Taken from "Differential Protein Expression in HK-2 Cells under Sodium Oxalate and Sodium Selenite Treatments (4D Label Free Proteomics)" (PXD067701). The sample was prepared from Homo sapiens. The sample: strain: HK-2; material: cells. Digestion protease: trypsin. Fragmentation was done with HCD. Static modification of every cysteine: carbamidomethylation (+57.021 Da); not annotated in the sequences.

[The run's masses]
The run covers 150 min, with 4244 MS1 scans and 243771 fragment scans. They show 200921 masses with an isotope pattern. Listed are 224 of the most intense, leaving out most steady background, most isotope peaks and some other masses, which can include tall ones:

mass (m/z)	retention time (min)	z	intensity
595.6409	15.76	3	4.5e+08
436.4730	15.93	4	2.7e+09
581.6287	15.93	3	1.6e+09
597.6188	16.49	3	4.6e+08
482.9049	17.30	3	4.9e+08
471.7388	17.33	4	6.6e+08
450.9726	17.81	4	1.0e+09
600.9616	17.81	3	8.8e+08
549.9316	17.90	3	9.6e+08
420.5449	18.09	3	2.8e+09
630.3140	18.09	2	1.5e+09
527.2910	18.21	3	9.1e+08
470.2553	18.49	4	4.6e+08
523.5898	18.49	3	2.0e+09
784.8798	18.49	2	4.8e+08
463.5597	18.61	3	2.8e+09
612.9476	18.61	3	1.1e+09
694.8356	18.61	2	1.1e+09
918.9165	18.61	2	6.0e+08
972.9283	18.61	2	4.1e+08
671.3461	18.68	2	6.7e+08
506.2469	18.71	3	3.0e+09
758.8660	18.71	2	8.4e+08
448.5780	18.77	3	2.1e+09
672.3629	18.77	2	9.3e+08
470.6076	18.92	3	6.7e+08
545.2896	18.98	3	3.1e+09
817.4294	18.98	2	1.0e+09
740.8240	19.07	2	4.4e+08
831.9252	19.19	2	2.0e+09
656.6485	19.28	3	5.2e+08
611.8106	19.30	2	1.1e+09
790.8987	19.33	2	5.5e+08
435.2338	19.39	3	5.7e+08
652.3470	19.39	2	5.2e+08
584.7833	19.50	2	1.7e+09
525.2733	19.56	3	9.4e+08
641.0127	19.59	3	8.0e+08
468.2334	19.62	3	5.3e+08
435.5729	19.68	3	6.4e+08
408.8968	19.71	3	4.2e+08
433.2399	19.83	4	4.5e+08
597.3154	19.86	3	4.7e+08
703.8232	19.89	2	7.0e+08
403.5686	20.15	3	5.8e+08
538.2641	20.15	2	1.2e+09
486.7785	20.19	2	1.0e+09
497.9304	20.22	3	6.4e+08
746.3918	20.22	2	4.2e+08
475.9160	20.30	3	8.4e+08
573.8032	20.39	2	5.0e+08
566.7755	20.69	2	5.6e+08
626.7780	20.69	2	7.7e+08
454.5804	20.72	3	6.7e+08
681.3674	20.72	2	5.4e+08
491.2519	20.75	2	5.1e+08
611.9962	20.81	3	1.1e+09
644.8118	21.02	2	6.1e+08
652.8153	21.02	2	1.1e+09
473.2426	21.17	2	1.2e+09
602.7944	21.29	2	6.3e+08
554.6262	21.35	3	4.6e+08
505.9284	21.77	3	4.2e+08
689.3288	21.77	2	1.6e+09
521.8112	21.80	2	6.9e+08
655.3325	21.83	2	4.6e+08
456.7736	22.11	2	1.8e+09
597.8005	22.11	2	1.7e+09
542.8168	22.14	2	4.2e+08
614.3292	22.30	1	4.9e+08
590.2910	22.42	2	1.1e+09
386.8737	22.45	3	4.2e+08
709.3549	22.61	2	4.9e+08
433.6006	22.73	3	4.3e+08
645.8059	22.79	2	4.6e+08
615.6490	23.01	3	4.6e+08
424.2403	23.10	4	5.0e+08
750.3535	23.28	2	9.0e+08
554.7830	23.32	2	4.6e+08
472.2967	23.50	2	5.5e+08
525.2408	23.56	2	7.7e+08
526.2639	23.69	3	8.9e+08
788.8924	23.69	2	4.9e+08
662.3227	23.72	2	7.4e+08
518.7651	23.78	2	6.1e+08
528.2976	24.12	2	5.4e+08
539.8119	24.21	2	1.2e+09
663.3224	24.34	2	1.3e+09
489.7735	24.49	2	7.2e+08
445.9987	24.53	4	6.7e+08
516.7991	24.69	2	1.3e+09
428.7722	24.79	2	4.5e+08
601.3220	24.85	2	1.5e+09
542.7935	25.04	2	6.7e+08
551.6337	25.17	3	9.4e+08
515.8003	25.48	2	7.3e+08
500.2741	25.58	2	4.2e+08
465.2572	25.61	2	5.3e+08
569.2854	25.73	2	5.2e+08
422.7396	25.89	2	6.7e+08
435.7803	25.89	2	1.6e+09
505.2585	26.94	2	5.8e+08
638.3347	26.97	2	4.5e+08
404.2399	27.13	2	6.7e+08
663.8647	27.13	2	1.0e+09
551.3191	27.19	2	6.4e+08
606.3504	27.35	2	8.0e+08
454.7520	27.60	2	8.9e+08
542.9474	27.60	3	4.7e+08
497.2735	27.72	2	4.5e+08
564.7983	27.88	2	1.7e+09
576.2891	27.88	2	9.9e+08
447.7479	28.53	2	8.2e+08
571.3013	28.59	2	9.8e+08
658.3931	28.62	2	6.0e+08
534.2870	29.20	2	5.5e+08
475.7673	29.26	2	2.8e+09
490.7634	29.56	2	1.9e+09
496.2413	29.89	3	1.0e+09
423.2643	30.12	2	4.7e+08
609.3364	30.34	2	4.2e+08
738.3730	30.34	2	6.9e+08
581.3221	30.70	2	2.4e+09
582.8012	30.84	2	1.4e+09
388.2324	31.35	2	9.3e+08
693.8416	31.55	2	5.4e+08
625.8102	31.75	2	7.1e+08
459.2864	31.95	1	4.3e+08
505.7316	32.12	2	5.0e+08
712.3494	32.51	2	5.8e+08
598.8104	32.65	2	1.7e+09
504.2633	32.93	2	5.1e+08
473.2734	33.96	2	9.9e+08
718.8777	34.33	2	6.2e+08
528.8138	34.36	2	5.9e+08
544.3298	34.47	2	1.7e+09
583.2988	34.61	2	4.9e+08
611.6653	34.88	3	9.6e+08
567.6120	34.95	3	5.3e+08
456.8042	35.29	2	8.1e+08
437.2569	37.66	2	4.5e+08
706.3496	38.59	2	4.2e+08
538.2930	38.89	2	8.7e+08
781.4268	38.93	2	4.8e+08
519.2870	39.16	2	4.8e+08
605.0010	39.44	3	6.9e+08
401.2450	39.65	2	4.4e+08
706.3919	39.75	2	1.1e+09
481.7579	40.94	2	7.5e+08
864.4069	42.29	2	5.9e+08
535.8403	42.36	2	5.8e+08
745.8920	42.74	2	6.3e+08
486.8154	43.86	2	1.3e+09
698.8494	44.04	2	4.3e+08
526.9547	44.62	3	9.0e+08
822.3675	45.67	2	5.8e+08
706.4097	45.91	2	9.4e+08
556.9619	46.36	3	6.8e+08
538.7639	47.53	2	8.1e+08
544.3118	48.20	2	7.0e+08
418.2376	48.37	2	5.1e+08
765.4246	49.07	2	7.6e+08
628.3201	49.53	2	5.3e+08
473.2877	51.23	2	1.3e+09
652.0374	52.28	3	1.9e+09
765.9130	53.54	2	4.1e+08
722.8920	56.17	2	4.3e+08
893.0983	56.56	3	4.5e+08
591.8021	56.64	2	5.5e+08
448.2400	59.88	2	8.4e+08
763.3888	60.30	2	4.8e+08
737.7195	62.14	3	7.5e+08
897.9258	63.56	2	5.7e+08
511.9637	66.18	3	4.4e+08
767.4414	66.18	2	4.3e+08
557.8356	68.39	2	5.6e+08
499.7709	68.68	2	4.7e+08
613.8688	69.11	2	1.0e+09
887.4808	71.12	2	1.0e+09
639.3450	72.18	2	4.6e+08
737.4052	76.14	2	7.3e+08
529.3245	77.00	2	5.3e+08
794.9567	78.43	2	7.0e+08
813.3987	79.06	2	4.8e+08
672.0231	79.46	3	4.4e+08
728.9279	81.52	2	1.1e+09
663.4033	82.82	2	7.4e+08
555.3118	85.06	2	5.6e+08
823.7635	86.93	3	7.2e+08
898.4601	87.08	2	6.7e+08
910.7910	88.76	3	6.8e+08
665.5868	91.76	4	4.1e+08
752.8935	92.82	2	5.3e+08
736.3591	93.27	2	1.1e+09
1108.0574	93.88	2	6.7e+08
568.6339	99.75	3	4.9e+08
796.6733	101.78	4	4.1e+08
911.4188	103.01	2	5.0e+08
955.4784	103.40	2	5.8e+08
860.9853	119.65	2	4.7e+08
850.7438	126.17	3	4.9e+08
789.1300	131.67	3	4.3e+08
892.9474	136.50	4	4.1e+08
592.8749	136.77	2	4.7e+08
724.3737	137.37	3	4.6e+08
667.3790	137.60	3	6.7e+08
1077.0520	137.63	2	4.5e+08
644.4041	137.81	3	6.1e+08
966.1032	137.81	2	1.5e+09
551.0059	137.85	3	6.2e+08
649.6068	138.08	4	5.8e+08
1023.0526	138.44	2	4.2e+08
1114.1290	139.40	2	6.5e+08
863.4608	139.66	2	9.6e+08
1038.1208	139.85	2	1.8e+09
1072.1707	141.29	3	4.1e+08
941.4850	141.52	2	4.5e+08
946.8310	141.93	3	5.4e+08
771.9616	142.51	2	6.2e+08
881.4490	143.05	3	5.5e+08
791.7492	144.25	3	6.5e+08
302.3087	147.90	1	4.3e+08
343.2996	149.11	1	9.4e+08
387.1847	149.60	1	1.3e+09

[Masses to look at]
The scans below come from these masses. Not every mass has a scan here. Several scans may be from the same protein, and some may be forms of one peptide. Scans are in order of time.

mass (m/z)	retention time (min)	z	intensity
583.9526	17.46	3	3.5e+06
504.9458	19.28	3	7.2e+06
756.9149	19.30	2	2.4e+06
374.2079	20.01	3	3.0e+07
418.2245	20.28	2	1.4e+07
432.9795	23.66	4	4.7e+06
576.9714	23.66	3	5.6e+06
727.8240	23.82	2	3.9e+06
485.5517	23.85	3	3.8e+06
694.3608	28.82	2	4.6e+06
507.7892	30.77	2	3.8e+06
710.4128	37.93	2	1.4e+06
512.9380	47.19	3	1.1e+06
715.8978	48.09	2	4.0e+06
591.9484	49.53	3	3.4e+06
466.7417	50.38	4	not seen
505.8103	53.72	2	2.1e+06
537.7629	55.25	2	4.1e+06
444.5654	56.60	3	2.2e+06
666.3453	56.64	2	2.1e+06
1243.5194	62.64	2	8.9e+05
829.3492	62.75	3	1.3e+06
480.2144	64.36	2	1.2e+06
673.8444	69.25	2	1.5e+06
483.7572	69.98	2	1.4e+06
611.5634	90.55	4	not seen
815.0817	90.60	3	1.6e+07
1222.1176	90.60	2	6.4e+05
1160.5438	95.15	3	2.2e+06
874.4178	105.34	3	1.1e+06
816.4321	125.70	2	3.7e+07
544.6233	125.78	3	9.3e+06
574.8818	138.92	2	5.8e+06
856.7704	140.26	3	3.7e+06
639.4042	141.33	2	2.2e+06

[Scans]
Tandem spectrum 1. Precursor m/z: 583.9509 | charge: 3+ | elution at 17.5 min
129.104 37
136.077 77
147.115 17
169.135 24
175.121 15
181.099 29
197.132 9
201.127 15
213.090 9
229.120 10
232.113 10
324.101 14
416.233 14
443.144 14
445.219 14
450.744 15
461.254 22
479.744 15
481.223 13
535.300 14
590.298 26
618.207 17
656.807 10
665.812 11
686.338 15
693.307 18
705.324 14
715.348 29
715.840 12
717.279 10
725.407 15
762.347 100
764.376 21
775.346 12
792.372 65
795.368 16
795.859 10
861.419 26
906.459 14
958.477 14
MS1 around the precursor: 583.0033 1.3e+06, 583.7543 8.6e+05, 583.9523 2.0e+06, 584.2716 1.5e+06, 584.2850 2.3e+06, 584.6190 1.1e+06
Candidate peptides: {"NQTHPDVPVGDESQAR": "99%"}
Ions assigned: {"y(1)": 175.121, "y(4)": 461.254, "y(5)": 590.298, "y(6)": 705.324, "y(7)": 762.347, "y(8)": 861.419, "y(9)": 958.477, "y(9)(2+)": 479.744, "b(4)": 481.223, "b(6)": 693.307, "b(7)": 792.372, "b(8)(2+)": 445.219, "b(4)-H2O(2+)": 232.113, "b(7)-NH3": 775.346, "a(7)": 764.376, "int VP-CO": 169.135, "int VP": 197.132, "int PD": 213.090}

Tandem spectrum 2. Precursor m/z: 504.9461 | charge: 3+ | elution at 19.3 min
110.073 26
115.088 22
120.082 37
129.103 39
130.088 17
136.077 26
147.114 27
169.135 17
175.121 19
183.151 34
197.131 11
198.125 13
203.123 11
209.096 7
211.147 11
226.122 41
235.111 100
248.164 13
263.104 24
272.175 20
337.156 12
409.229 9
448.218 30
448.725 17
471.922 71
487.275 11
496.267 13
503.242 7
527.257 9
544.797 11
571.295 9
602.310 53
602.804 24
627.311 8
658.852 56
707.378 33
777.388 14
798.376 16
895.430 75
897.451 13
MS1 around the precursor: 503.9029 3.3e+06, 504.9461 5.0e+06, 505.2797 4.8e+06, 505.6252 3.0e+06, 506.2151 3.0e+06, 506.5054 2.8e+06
Candidate peptides: {"VPLDDSNRPASLTK": "99%"}
Ions assigned: {"y(1)": 147.114, "y(2)": 248.164, "y(9)(2+)": 487.275, "y(10)(2+)": 544.797, "y(11)(2+)": 602.310, "y(12)(2+)": 658.852, "y(13)(2+)": 707.378, "y(13)(3+)": 471.922, "b(2)": 197.131, "b(6)": 627.311, "b(8)": 897.451, "y(1)-H2O": 129.103, "y(1)-NH3": 130.088, "a(2)": 169.135}

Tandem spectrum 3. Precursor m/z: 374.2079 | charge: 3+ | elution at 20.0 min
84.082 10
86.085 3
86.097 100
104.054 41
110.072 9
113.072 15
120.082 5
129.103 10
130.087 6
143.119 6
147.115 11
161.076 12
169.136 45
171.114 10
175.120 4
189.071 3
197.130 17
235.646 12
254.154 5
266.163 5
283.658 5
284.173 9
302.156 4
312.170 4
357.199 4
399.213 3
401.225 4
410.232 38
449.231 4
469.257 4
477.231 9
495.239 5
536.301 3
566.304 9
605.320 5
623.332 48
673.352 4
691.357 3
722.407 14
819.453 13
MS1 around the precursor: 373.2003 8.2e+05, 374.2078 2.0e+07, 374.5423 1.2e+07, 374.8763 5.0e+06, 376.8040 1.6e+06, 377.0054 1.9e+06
Candidate peptides: {"LGMPVGPNAHK": "99%"}
Ions assigned: {"y(1)": 147.115, "y(2)": 284.173, "y(4)": 469.257, "y(5)": 566.304, "y(5)(2+)": 283.658, "y(6)": 623.332, "y(6)(2+)": 312.170, "y(7)": 722.407, "y(8)": 819.453, "y(8)(2+)": 410.232, "b(2)": 171.114, "b(3)": 302.156, "b(4)": 399.213, "y(1)-H2O": 129.103, "y(1)-NH3": 130.087, "y(2)-H2O": 266.163, "a(2)": 143.119, "int GM-CO": 161.076, "int PV-CO": 169.136, "int GM": 189.071, "int PV": 197.130, "int PVG": 254.154, "imm. K-NH3": 84.082, "imm. L/I": 86.097, "imm. M": 104.054, "imm. H": 110.072}

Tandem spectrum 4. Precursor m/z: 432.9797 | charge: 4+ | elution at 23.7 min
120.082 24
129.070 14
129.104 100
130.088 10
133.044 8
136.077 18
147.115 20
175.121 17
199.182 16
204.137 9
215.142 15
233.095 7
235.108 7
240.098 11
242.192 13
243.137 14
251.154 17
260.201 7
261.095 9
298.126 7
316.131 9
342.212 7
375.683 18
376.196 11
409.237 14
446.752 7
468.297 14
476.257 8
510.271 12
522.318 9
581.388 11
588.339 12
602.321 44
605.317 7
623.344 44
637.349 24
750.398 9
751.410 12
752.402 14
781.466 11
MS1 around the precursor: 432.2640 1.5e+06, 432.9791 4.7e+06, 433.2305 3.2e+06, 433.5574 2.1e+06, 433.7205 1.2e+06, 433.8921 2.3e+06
Candidate peptides: {"LHFDNCVLKPATEGK": "90%"}
Ions assigned: {"y(1)": 147.115, "y(2)": 204.137, "y(6)": 602.321, "b(2)": 251.154, "y(1)-H2O": 129.104, "y(1)-NH3": 130.088, "imm. F": 120.082, "imm. C(cam)": 133.044}

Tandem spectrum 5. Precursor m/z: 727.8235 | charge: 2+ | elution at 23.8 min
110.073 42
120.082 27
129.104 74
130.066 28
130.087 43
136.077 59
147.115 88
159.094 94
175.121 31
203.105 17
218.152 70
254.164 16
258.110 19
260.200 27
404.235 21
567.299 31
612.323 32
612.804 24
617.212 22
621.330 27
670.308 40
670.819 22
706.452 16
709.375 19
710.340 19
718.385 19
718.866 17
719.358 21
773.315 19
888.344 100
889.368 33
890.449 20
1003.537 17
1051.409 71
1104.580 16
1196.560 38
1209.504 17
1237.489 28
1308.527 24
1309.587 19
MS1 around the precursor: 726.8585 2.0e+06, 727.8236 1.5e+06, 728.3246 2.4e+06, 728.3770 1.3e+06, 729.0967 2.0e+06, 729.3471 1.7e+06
Candidate peptides: {"DDRDDGVDYWAK": "99%"}
Ions assigned: {"y(1)": 147.115, "y(2)": 218.152, "y(3)": 404.235, "y(4)": 567.299, "y(11)(2+)": 670.308, "b(7)": 773.315, "b(8)": 888.344, "b(9)": 1051.409, "b(10)": 1237.489, "b(11)": 1308.527, "y(1)-H2O": 129.104, "y(1)-NH3": 130.087, "imm. Y": 136.077, "imm. W": 159.094}

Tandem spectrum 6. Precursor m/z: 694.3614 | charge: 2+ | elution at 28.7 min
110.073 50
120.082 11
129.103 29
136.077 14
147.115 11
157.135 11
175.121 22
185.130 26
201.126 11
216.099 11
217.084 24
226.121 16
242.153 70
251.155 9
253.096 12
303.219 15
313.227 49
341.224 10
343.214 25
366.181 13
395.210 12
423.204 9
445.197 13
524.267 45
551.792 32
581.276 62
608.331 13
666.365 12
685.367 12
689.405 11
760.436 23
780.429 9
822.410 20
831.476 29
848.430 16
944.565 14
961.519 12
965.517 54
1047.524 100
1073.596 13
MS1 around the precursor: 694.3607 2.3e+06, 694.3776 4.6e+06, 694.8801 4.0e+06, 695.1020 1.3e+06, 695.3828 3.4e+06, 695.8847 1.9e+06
Candidate peptides: {"NPSQIYNIDPAR": "80%"}
Ions assigned: {"y(1)": 175.121, "y(3)": 343.214, "y(6)": 685.367, "y(7)": 848.430, "y(8)": 961.519, "imm. Y": 136.077}

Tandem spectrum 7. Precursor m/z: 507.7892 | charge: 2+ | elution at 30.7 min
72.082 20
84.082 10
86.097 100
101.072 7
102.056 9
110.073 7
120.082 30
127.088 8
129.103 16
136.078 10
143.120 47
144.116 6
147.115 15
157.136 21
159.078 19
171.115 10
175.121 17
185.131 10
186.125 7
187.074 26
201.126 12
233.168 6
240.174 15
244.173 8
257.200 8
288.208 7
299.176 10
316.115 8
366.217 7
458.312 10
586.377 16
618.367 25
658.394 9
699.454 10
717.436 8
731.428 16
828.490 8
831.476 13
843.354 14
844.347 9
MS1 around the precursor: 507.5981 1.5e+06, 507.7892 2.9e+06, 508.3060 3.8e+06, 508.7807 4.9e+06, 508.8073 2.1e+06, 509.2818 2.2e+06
Candidate peptides: {"GEELQAVLR": "99%"}
Ions assigned: {"y(1)": 175.121, "y(2)": 288.208, "y(4)": 458.312, "y(5)": 586.377, "y(6)": 699.454, "y(7)": 828.490, "b(2)": 187.074, "b(3)": 316.115, "a(2)": 159.078, "int QAV": 299.176, "imm. V": 72.082, "imm. L/I": 86.097, "imm. Q": 101.072, "imm. E": 102.056}

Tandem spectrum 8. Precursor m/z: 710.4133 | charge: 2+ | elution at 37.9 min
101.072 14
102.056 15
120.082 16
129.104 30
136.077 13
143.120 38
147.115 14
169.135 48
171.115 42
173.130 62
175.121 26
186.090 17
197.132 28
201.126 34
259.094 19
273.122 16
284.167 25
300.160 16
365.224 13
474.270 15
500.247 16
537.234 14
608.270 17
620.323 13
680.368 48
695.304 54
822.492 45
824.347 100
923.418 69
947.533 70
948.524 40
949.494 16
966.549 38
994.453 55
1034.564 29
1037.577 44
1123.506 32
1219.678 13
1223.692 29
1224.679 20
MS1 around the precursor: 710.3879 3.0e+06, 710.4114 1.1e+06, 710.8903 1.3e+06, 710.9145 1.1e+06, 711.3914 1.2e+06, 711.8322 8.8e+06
Candidate peptides: {"PVSVAGSPLSPGPVR": "85%"}
Ions assigned: {"y(1)": 175.121, "y(8)": 822.492, "y(10)": 966.549, "y(11)": 1037.577, "y(13)": 1223.692, "b(2)": 197.132, "b(3)": 284.167, "b(4)-H2O": 365.224, "a(2)": 169.135}

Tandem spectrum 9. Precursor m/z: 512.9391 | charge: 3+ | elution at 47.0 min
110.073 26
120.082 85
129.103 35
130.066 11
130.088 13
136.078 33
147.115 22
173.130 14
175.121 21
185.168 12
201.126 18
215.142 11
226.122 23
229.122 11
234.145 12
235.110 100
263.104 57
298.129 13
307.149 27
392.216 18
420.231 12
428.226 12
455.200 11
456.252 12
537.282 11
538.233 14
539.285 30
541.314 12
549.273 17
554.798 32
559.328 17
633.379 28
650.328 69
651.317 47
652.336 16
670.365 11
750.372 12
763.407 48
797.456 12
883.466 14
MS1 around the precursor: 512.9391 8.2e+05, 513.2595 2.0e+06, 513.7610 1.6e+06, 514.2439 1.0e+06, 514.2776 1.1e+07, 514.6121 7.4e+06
Candidate peptides: {"EWLPQNDLLGHSK": "99%"}
Ions assigned: {"y(1)": 147.115, "y(2)": 234.145, "y(4)": 428.226, "y(5)": 541.314, "y(8)": 883.466, "y(10)(2+)": 554.798, "b(11)(2+)": 652.336, "y(1)-H2O": 129.103, "y(1)-NH3": 130.088, "b(6)-H2O": 750.372, "imm. H": 110.073}

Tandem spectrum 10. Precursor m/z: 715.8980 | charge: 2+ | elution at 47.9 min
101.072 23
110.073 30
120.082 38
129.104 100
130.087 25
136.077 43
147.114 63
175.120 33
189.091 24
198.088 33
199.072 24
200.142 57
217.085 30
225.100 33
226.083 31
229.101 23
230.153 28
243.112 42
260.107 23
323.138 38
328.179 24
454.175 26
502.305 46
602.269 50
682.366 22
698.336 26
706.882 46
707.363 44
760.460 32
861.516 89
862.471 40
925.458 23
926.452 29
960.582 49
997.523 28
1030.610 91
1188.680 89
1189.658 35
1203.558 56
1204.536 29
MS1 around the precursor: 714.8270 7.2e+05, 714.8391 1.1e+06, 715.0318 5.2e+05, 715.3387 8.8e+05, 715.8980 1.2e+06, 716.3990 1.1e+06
Candidate peptides: {"QNPMVTGTSVLGVK": "90%"}
Ions assigned: {"y(1)": 147.114, "y(8)": 760.460, "y(9)": 861.516, "y(10)": 960.582, "y(12)": 1188.680, "b(2)": 243.112, "y(1)-H2O": 129.104, "y(1)-NH3": 130.087, "b(2)-H2O": 225.100, "b(2)-NH3": 226.083, "b(3)-NH3": 323.138, "a(1)": 101.072}

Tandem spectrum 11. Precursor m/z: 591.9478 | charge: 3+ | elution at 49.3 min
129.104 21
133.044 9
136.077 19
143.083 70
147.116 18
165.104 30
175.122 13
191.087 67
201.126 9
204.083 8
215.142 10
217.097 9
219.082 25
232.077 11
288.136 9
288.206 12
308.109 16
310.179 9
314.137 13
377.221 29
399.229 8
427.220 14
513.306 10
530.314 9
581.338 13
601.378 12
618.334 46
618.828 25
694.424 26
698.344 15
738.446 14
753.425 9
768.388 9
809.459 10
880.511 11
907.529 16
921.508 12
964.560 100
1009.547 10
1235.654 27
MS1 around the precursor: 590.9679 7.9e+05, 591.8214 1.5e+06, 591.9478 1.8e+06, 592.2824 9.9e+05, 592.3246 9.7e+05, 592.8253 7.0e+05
Candidate peptides: {"FCACPEEAAHALELR": "99%"}
Ions assigned: {"y(1)": 175.122, "y(2)": 288.206, "y(5)": 601.378, "y(6)": 738.446, "y(7)": 809.459, "y(8)": 880.511, "y(9)": 1009.547, "y(11)": 1235.654, "y(11)(2+)": 618.334, "y(12)(2+)": 698.344, "b(2)": 308.109, "y(4)-NH3": 513.306, "imm. C(cam)": 133.044}

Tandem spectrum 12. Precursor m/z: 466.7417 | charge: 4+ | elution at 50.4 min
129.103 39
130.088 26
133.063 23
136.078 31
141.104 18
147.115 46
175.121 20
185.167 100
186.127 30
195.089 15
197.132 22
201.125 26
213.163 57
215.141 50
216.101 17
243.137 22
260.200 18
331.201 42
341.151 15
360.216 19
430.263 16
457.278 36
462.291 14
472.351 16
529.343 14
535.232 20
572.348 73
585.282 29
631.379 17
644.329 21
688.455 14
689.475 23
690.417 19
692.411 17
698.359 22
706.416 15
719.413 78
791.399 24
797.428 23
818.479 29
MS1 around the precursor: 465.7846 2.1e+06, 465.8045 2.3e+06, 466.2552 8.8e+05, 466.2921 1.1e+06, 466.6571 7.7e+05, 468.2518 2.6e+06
Candidate peptides: {"GHPQDPLLSQFSAMAHK": "90%"}
Ions assigned: {"y(1)": 147.115, "y(6)": 644.329, "y(7)": 791.399, "b(2)": 195.089, "b(5)": 535.232, "y(1)-H2O": 129.103, "y(1)-NH3": 130.088}

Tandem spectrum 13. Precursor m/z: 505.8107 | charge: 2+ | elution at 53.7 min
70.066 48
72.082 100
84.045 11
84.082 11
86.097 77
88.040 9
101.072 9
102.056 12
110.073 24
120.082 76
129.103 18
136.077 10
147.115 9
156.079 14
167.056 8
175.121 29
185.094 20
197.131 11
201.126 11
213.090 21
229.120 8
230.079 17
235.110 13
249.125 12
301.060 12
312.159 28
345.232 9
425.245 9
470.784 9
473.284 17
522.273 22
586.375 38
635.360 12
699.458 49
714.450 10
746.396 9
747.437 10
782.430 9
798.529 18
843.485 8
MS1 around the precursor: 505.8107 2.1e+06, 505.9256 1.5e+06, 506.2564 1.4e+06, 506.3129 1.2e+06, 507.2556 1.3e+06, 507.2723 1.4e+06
Candidate peptides: {"[Gln->pyro-Glu]-QTVVQLALR": "85%"}
Ions assigned: {"y(1)": 175.121, "y(6)": 699.458, "y(7)": 798.529, "b(2)": 213.090, "b(3)": 312.159, "a(1)": 84.045, "a(2)": 185.094, "int TV": 201.126, "imm. V": 72.082, "imm. L/I": 86.097, "imm. Q": 101.072}

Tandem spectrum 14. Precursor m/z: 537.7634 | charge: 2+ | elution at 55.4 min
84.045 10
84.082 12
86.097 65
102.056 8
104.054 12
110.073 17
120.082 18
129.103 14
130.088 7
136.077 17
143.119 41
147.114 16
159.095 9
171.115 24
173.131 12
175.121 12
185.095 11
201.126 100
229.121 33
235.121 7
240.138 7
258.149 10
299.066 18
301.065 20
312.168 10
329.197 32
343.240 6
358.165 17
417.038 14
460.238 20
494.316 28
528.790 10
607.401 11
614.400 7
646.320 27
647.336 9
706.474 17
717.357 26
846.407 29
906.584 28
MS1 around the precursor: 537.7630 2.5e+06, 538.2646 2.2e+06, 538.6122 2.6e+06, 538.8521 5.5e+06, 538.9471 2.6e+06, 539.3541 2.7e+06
Candidate peptides: {"DIEAWMPGR": "99%"}
Ions assigned: {"y(1)": 175.121, "y(3)": 329.197, "y(4)": 460.238, "y(5)": 646.320, "y(6)": 717.357, "y(7)": 846.407, "b(2)": 229.121, "b(3)": 358.165, "y(3)-NH3": 312.168, "a(2)": 201.126, "imm. E-H2O": 84.045, "imm. L/I": 86.097, "imm. E": 102.056, "imm. M": 104.054, "imm. W": 159.095}

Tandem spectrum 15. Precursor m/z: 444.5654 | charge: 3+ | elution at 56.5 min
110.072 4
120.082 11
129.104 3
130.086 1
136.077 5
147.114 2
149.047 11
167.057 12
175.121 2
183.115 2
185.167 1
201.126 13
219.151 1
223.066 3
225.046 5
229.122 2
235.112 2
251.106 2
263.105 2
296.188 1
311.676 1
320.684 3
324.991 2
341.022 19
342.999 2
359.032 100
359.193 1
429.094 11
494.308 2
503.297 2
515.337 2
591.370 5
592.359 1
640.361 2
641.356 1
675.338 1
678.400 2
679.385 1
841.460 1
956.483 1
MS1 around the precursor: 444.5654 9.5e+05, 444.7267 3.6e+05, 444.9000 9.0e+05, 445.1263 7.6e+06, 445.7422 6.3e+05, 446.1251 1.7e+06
Candidate peptides: {"DLFDYSPPLHK": "99%"}
Ions assigned: {"y(1)": 147.114, "y(4)": 494.308, "y(5)": 591.370, "y(5)(2+)": 296.188, "y(6)": 678.400, "y(7)": 841.460, "y(8)": 956.483, "b(2)": 229.122, "y(1)-H2O": 129.104, "y(1)-NH3": 130.086, "a(2)": 201.126, "imm. H": 110.072, "imm. F": 120.082, "imm. Y": 136.077}

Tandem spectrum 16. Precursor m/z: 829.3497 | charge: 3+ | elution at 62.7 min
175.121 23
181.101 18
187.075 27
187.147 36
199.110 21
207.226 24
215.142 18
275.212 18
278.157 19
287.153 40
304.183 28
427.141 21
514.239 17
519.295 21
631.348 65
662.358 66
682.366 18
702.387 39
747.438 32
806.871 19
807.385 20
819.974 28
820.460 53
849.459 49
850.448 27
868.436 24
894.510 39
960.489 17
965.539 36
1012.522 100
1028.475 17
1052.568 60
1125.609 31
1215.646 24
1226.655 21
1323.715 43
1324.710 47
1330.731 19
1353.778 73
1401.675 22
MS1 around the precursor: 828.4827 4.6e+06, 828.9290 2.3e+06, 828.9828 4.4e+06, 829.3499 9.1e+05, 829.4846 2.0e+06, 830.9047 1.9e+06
Candidate peptides: {"TIDQFEYDGCDNCDAYLQMK": "90%"}
Ions assigned: {"y(2)": 278.157, "y(4)": 519.295, "y(5)": 682.366, "y(7)": 868.436, "y(8)": 1028.475, "b(2)": 215.142, "a(2)": 187.147}

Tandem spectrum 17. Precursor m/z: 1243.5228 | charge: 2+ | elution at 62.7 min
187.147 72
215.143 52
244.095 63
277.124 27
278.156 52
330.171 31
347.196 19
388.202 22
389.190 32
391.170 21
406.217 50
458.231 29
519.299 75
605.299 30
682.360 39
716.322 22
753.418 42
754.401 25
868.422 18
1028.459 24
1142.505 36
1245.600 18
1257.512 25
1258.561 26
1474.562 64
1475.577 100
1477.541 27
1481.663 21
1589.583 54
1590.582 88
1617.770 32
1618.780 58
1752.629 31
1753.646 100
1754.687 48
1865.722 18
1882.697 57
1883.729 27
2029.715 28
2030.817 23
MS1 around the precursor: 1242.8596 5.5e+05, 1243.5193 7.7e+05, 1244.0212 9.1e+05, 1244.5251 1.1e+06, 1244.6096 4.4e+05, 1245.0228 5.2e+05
Same neutral mass as scan 16, at another charge and at about the same time. The peaks in common include that scan's b(2), y(2), y(4), y(5), y(7) and y(8).
Candidate peptides: {"TIDQFEYDGCDNCDAYLQMK": "99%"}
Ions assigned: {"y(2)": 278.156, "y(3)": 406.217, "y(4)": 519.299, "y(5)": 682.360, "y(7)": 868.422, "y(8)": 1028.459, "y(9)": 1142.505, "y(10)": 1257.512, "y(12)": 1474.562, "y(13)": 1589.583, "b(2)": 215.143, "b(3)": 330.171, "b(4)": 458.231, "b(5)": 605.299, "y(3)-H2O": 388.202, "y(3)-NH3": 389.190, "b(6)-H2O": 716.322, "a(2)": 187.147, "int DQ": 244.095, "y(12) iso1": 1475.577, "y(13) iso1": 1590.582}

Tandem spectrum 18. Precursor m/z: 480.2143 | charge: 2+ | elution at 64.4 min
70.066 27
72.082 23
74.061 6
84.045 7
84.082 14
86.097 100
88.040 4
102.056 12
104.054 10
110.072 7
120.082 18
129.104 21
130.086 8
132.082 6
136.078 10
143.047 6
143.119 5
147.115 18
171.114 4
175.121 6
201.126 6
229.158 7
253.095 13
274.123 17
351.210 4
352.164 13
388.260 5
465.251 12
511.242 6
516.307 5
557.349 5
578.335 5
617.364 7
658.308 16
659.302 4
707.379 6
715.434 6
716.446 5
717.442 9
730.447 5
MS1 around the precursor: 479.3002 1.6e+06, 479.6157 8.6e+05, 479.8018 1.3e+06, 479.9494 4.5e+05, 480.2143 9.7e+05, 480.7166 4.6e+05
Candidate peptides: {"DWFCGFK": "80%"}
Ions assigned: {"y(1)": 147.115, "y(3)": 351.210, "y(4)": 511.242, "y(5)": 658.308, "y(1)-H2O": 129.104, "y(1)-NH3": 130.086, "a(1)": 88.040, "a(2)": 274.123, "imm. K-NH3": 84.082, "imm. F": 120.082}

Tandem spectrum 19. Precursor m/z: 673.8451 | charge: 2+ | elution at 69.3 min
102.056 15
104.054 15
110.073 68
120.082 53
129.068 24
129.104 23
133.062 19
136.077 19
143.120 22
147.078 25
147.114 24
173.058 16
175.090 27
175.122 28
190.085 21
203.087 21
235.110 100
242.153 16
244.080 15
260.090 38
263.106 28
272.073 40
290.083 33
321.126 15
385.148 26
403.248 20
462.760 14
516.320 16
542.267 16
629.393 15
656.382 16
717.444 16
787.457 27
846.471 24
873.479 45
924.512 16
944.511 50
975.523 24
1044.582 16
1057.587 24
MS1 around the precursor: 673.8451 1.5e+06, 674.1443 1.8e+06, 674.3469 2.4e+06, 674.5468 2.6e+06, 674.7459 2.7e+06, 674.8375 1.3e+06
Candidate peptides: {"ECLADELINAAK": "99%"}
Ions assigned: {"y(1)": 147.114, "y(5)": 516.320, "y(6)": 629.393, "y(8)": 873.479, "y(9)": 944.511, "y(10)": 1057.587, "b(2)": 290.083, "y(1)-H2O": 129.104, "b(2)-H2O": 272.073, "b(3)-H2O": 385.148, "a(1)": 102.056}

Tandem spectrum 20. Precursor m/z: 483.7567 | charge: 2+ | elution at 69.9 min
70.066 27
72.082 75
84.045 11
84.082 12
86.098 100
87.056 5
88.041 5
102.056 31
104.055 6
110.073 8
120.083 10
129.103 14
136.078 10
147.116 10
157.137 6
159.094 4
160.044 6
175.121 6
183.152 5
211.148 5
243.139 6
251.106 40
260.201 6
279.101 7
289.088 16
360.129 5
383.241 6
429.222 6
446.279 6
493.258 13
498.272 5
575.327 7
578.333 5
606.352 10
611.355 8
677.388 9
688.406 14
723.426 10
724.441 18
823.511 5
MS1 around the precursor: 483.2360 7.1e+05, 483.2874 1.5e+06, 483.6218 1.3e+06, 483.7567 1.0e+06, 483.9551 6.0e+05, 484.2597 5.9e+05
Candidate peptides: {"DYIEWLK": "85%"}
Ions assigned: {"y(1)": 147.116, "y(2)": 260.201, "y(3)": 446.279, "y(4)": 575.327, "y(5)": 688.406, "b(2)": 279.101, "y(1)-H2O": 129.103, "a(1)": 88.041, "a(2)": 251.106, "int IEW": 429.222, "imm. E-H2O": 84.045, "imm. K-NH3": 84.082, "imm. L/I": 86.098, "imm. E": 102.056, "imm. Y": 136.078, "imm. W": 159.094}

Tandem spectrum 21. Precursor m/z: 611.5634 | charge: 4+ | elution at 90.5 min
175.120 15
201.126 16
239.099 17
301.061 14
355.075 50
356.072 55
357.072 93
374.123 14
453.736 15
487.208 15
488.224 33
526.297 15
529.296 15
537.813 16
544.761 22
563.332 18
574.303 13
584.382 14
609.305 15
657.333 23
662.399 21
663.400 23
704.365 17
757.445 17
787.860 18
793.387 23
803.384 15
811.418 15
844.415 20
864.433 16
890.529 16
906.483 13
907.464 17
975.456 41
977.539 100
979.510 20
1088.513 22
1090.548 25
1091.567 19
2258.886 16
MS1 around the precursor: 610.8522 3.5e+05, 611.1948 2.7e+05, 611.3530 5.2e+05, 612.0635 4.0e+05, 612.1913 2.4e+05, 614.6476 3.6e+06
Candidate peptides: {"QVLGQMVIDEELLGDGHSYSPR": "90%"}
Ions assigned: {"y(1)": 175.120, "y(5)": 609.305, "y(7)": 803.384, "y(9)(2+)": 488.224, "y(10)": 1088.513, "y(10)(2+)": 544.761, "y(14)(2+)": 787.860, "y(15)(2+)": 844.415, "b(5)": 526.297, "b(6)": 657.333, "int DEE": 374.123, "int IDEE": 487.208}

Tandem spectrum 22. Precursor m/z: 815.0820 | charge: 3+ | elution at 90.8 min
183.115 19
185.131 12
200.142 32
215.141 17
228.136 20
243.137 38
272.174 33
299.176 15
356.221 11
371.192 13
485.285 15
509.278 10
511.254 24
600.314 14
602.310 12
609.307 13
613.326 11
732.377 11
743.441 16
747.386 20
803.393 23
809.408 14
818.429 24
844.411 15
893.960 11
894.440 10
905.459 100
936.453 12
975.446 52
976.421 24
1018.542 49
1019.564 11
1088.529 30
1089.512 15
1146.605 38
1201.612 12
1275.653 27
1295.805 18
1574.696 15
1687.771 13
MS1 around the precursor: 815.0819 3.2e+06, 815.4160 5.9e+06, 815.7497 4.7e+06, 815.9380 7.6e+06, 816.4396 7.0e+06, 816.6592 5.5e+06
The same neutral mass as scan 21, in a different charge state and at about the same time. The peaks in common include that scan's y(5), y(7), y(10) and y(15)(2+).
Candidate peptides: {"QVLGQMVIDEELLGDGHSYSPR": "90%"}
Ions assigned: {"y(2)": 272.174, "y(5)": 609.307, "y(7)": 803.393, "y(9)": 975.446, "y(10)": 1088.529, "y(11)": 1201.612, "y(14)": 1574.696, "y(15)(2+)": 844.411, "y(16)(2+)": 893.960, "b(2)": 228.136, "b(5)-NH3": 509.278, "a(2)": 200.142, "precursor-NH3(3+)": 809.408, "int LGQ": 299.176}
Apparently also in the isolation window: ELLEQISAFDNVPR, charge 2, m/z 815.94; its peaks: b(2) 243.137, b(3) 356.221, y(5) 600.314, b(5) 613.326, y(6) 747.386, y(7) 818.429, y(8) 905.459, y(9) 1018.542, y(10) 1146.605, y(11) 1275.653

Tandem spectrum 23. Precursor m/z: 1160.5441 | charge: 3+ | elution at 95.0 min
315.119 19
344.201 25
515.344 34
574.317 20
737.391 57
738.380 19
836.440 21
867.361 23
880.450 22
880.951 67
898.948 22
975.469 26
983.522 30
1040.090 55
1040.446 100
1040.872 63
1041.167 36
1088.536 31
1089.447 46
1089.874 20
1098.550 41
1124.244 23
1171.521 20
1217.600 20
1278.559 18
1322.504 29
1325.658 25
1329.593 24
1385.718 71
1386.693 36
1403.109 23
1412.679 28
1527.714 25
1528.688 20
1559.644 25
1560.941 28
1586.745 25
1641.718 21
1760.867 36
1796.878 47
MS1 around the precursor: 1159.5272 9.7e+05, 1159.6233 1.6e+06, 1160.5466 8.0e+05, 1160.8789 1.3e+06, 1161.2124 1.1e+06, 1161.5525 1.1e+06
Candidate peptides: {"ITFPGCFTNTCCSHPLSNPAELEESDALGVR": "60%"}
Ions assigned: {"y(9)": 975.469, "y(10)": 1088.536, "y(11)": 1217.600, "y(13)": 1385.718, "y(15)": 1586.745, "y(17)": 1796.878, "y(17)(2+)": 898.948, "y(23)(2+)": 1278.559, "b(3)-H2O": 344.201}

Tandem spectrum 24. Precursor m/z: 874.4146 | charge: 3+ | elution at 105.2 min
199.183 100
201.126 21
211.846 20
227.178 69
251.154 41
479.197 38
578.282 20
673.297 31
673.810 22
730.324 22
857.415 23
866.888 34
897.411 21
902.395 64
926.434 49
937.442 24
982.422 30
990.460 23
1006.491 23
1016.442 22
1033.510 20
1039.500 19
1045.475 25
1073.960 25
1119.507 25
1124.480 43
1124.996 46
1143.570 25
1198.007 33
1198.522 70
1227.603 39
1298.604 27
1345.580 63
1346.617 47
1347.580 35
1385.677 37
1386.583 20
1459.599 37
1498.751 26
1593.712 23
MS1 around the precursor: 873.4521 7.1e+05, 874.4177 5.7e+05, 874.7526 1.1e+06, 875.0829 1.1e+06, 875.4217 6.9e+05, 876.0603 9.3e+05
Candidate peptides: {"ILFTDDIACINPEHCMLVCGSR": "99%"}
Ions assigned: {"y(4)": 479.197, "y(5)": 578.282, "y(8)": 982.422, "y(9)": 1119.507, "y(11)": 1345.580, "y(11)(2+)": 673.297, "y(12)": 1459.599, "y(12)(2+)": 730.324, "y(14)(2+)": 866.888, "y(15)(2+)": 902.395, "y(17)(2+)": 1016.442, "y(18)(2+)": 1073.960, "y(19)(2+)": 1124.480, "y(20)(2+)": 1198.007, "b(2)": 227.178, "a(2)": 199.183}

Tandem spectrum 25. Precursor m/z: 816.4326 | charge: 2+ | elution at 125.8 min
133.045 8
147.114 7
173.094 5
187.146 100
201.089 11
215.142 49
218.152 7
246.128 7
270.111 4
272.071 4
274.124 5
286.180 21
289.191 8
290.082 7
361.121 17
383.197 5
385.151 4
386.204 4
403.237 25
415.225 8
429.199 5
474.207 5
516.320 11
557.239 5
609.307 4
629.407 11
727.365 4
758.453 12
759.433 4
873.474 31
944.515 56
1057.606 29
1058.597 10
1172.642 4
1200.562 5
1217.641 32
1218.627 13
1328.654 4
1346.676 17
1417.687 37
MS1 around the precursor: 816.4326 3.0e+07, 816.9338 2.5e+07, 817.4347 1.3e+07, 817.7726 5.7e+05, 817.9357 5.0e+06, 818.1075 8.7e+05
Relative to scan 19, the neutral mass is about 285.17 Da heavier. Shared peaks include scan 19's y(1), y(5), y(6), y(8), y(9) and y(10).
Candidate peptides: {"TIAECLADELINAAK": "99%"}
Ions assigned: {"y(1)": 147.114, "y(2)": 218.152, "y(3)": 289.191, "y(4)": 403.237, "y(5)": 516.320, "y(6)": 629.407, "y(7)": 758.453, "y(8)": 873.474, "y(9)": 944.515, "y(10)": 1057.606, "y(11)": 1217.641, "y(12)": 1346.676, "b(2)": 215.142, "b(3)": 286.180, "b(4)": 415.225, "y(4)-NH3": 386.204, "y(12)-H2O": 1328.654, "b(5)-H2O": 557.239, "a(2)": 187.146, "int AE-CO": 173.094, "int AE": 201.089, "int CL-CO": 246.128, "int EC-H2O": 272.071, "int CL": 274.124, "int EC": 290.082, "int AEC": 361.121, "int IAEC": 474.207, "imm. C(cam)": 133.045}

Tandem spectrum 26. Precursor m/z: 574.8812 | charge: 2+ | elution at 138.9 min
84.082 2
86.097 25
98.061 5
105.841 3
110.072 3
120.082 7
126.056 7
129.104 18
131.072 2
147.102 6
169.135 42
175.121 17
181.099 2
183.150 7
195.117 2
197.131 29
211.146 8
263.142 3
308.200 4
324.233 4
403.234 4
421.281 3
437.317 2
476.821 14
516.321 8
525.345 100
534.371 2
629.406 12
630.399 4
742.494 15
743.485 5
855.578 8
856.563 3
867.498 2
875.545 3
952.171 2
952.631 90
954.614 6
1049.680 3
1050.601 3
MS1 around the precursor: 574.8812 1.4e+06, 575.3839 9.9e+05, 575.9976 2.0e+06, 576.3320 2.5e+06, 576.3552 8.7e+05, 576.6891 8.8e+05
Candidate peptides: {"VPPLLLILDR": "99%"}
Ions assigned: {"y(1)": 175.121, "y(3)": 403.234, "y(4)": 516.321, "y(5)": 629.406, "y(6)": 742.494, "y(7)": 855.578, "y(8)": 952.631, "y(8)(2+)": 476.821, "y(9)": 1049.680, "y(9)(2+)": 525.345, "b(2)": 197.131, "a(2)": 169.135, "int PL-CO": 183.150, "int PL": 211.146, "int PPL": 308.200, "int PLL": 324.233, "int PLLL": 437.317, "int PPLLL": 534.371, "imm. L/I": 86.097}

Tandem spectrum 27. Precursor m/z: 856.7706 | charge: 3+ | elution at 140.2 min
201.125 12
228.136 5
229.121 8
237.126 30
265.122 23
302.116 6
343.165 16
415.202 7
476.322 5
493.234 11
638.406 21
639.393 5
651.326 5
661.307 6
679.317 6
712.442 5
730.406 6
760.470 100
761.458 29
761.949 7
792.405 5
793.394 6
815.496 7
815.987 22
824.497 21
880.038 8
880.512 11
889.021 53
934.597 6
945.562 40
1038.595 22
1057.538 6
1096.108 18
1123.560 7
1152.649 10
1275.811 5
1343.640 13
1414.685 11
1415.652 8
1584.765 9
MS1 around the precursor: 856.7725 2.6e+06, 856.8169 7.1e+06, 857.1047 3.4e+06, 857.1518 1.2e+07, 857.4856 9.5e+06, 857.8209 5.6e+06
Candidate peptides: {"DLNLAGTAEVGLAGYFMDHTVAFR": "90%"}
Ions assigned: {"y(6)": 730.406, "y(9)": 1123.560, "y(11)": 1343.640, "y(12)": 1414.685, "y(14)": 1584.765, "b(2)": 229.121, "b(3)": 343.165, "a(2)": 201.125}
Apparently also in the isolation window: TYLDWLEQPFPGAVPSLRPLLR, charge 3, m/z 856.82; its peaks: b(2) 265.122, b(4) 493.234, b(5) 679.317, b(6) 792.405, y(12) 1275.811

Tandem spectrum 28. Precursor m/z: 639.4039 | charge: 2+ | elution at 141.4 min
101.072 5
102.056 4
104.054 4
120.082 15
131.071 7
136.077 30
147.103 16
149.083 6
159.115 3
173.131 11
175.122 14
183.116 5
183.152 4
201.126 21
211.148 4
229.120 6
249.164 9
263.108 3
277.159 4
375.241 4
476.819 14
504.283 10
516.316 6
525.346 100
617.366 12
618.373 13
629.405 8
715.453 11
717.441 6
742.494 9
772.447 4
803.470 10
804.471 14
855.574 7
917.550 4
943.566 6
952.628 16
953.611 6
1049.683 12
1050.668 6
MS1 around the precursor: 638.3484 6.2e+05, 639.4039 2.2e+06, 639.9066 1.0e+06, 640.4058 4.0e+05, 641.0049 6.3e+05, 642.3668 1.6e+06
Compared with scan 26, the neutral mass is about 129.05 Da heavier. Recurring here: scan 26's y(4), y(5), y(6), y(7), y(8), y(8)(2+), y(9) and y(9)(2+).
Candidate peptides: {"EVPPLLLILDR": "99%"}
Ions assigned: {"y(1)": 175.122, "y(4)": 516.316, "y(5)": 629.405, "y(6)": 742.494, "y(7)": 855.574, "y(8)": 952.628, "y(8)(2+)": 476.819, "y(9)": 1049.683, "y(9)(2+)": 525.346, "b(2)": 229.120, "a(1)": 102.056, "a(2)": 201.126, "int PL-CO": 183.152, "int PL": 211.148}

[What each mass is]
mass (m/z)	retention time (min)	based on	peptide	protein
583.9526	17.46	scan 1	NQTHPDVPVGDESQAR	SARS2
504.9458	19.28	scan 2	VPLDDSNRPASLTK	BCLAF1
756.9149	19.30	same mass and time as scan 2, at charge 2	VPLDDSNRPASLTK	BCLAF1
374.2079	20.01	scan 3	LGMPVGPNAHK	SF3B2
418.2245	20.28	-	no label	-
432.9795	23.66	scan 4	LHFDNCVLKPATEGK	ATAD3B
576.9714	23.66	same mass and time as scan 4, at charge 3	LHFDNCVLKPATEGK	ATAD3B
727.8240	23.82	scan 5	DDRDDGVDYWAK	BCLAF1
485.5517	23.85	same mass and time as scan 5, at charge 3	DDRDDGVDYWAK	BCLAF1
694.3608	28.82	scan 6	NPSQIYNIDPAR (uncertain)	SARS2, if the peptide is right
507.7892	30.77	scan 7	GEELQAVLR	GEMIN4
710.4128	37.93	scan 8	PVSVAGSPLSPGPVR	IRS2
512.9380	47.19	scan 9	EWLPQNDLLGHSK	UGT8
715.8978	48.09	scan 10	QNPMVTGTSVLGVK	PSMB4
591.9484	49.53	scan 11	FCACPEEAAHALELR	SARS2
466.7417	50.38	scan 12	GHPQDPLLSQFSAMAHK	GEMIN4
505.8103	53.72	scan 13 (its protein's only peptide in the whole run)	[Gln->pyro-Glu]-QTVVQLALR	DHX32 (rests on one peptide)
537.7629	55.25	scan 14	DIEAWMPGR	SARS2
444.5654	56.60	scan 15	DLFDYSPPLHK	BCLAF1
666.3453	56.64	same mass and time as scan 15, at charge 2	DLFDYSPPLHK	BCLAF1
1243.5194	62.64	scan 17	TIDQFEYDGCDNCDAYLQMK	SUPT4H1
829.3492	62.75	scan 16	TIDQFEYDGCDNCDAYLQMK	SUPT4H1
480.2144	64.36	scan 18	DWFCGFK (uncertain)	SLC5A3, if the peptide is right
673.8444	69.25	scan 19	ECLADELINAAK	RPS5
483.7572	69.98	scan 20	DYIEWLK	KRI1
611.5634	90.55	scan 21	QVLGQMVIDEELLGDGHSYSPR	PSMB4
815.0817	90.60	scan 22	QVLGQMVIDEELLGDGHSYSPR	PSMB4
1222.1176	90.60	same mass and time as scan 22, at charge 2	QVLGQMVIDEELLGDGHSYSPR	PSMB4
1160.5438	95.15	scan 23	ITFPGCFTNTCCSHPLSNPAELEESDALGVR (uncertain)	IDI1, if the peptide is right
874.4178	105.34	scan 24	ILFTDDIACINPEHCMLVCGSR	SLC5A3
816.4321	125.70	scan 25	TIAECLADELINAAK	RPS5
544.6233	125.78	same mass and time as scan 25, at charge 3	TIAECLADELINAAK	RPS5
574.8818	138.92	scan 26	VPPLLLILDR	VPS45
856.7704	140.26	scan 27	DLNLAGTAEVGLAGYFMDHTVAFR	SARS2
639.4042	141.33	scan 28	EVPPLLLILDR	VPS45

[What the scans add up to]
- Scans 1, 11, 14 and 27: 4 peptides of Serine--tRNA ligase, mitochondrial (SARS2, Q9NP81). These scans cover residues 63-77, 172-187, 293-316 and 405-413 of its 518 residues. Scan 6 may belong here too.
- Scans 2, 5 and 15: 3 peptides of Bcl-2-associated transcription factor 1 (BCLAF1, Q9NYF8). These scans cover residues 507-517, 554-567 and 850-861 of its 920 residues.
- Scans 7 and 12: 2 peptides of Gem-associated protein 4 (GEMIN4, P57678). These scans cover residues 172-188 and 328-336 of its 1058 residues.
- Scans 10, 21 and 22: 2 peptides of Proteasome subunit beta type-4 (PSMB4, P28070). These scans cover residues 47-60 and 110-131 of its 264 residues.
- Scans 19 and 25: 2 peptides of Small ribosomal subunit protein uS7 (RPS5, P46782). These scans cover residues 168-182 of its 204 residues.
- Scans 26 and 28: 2 peptides of Vacuolar protein sorting-associated protein 45 (VPS45, Q9NRW7). These scans cover residues 208-218 of its 570 residues.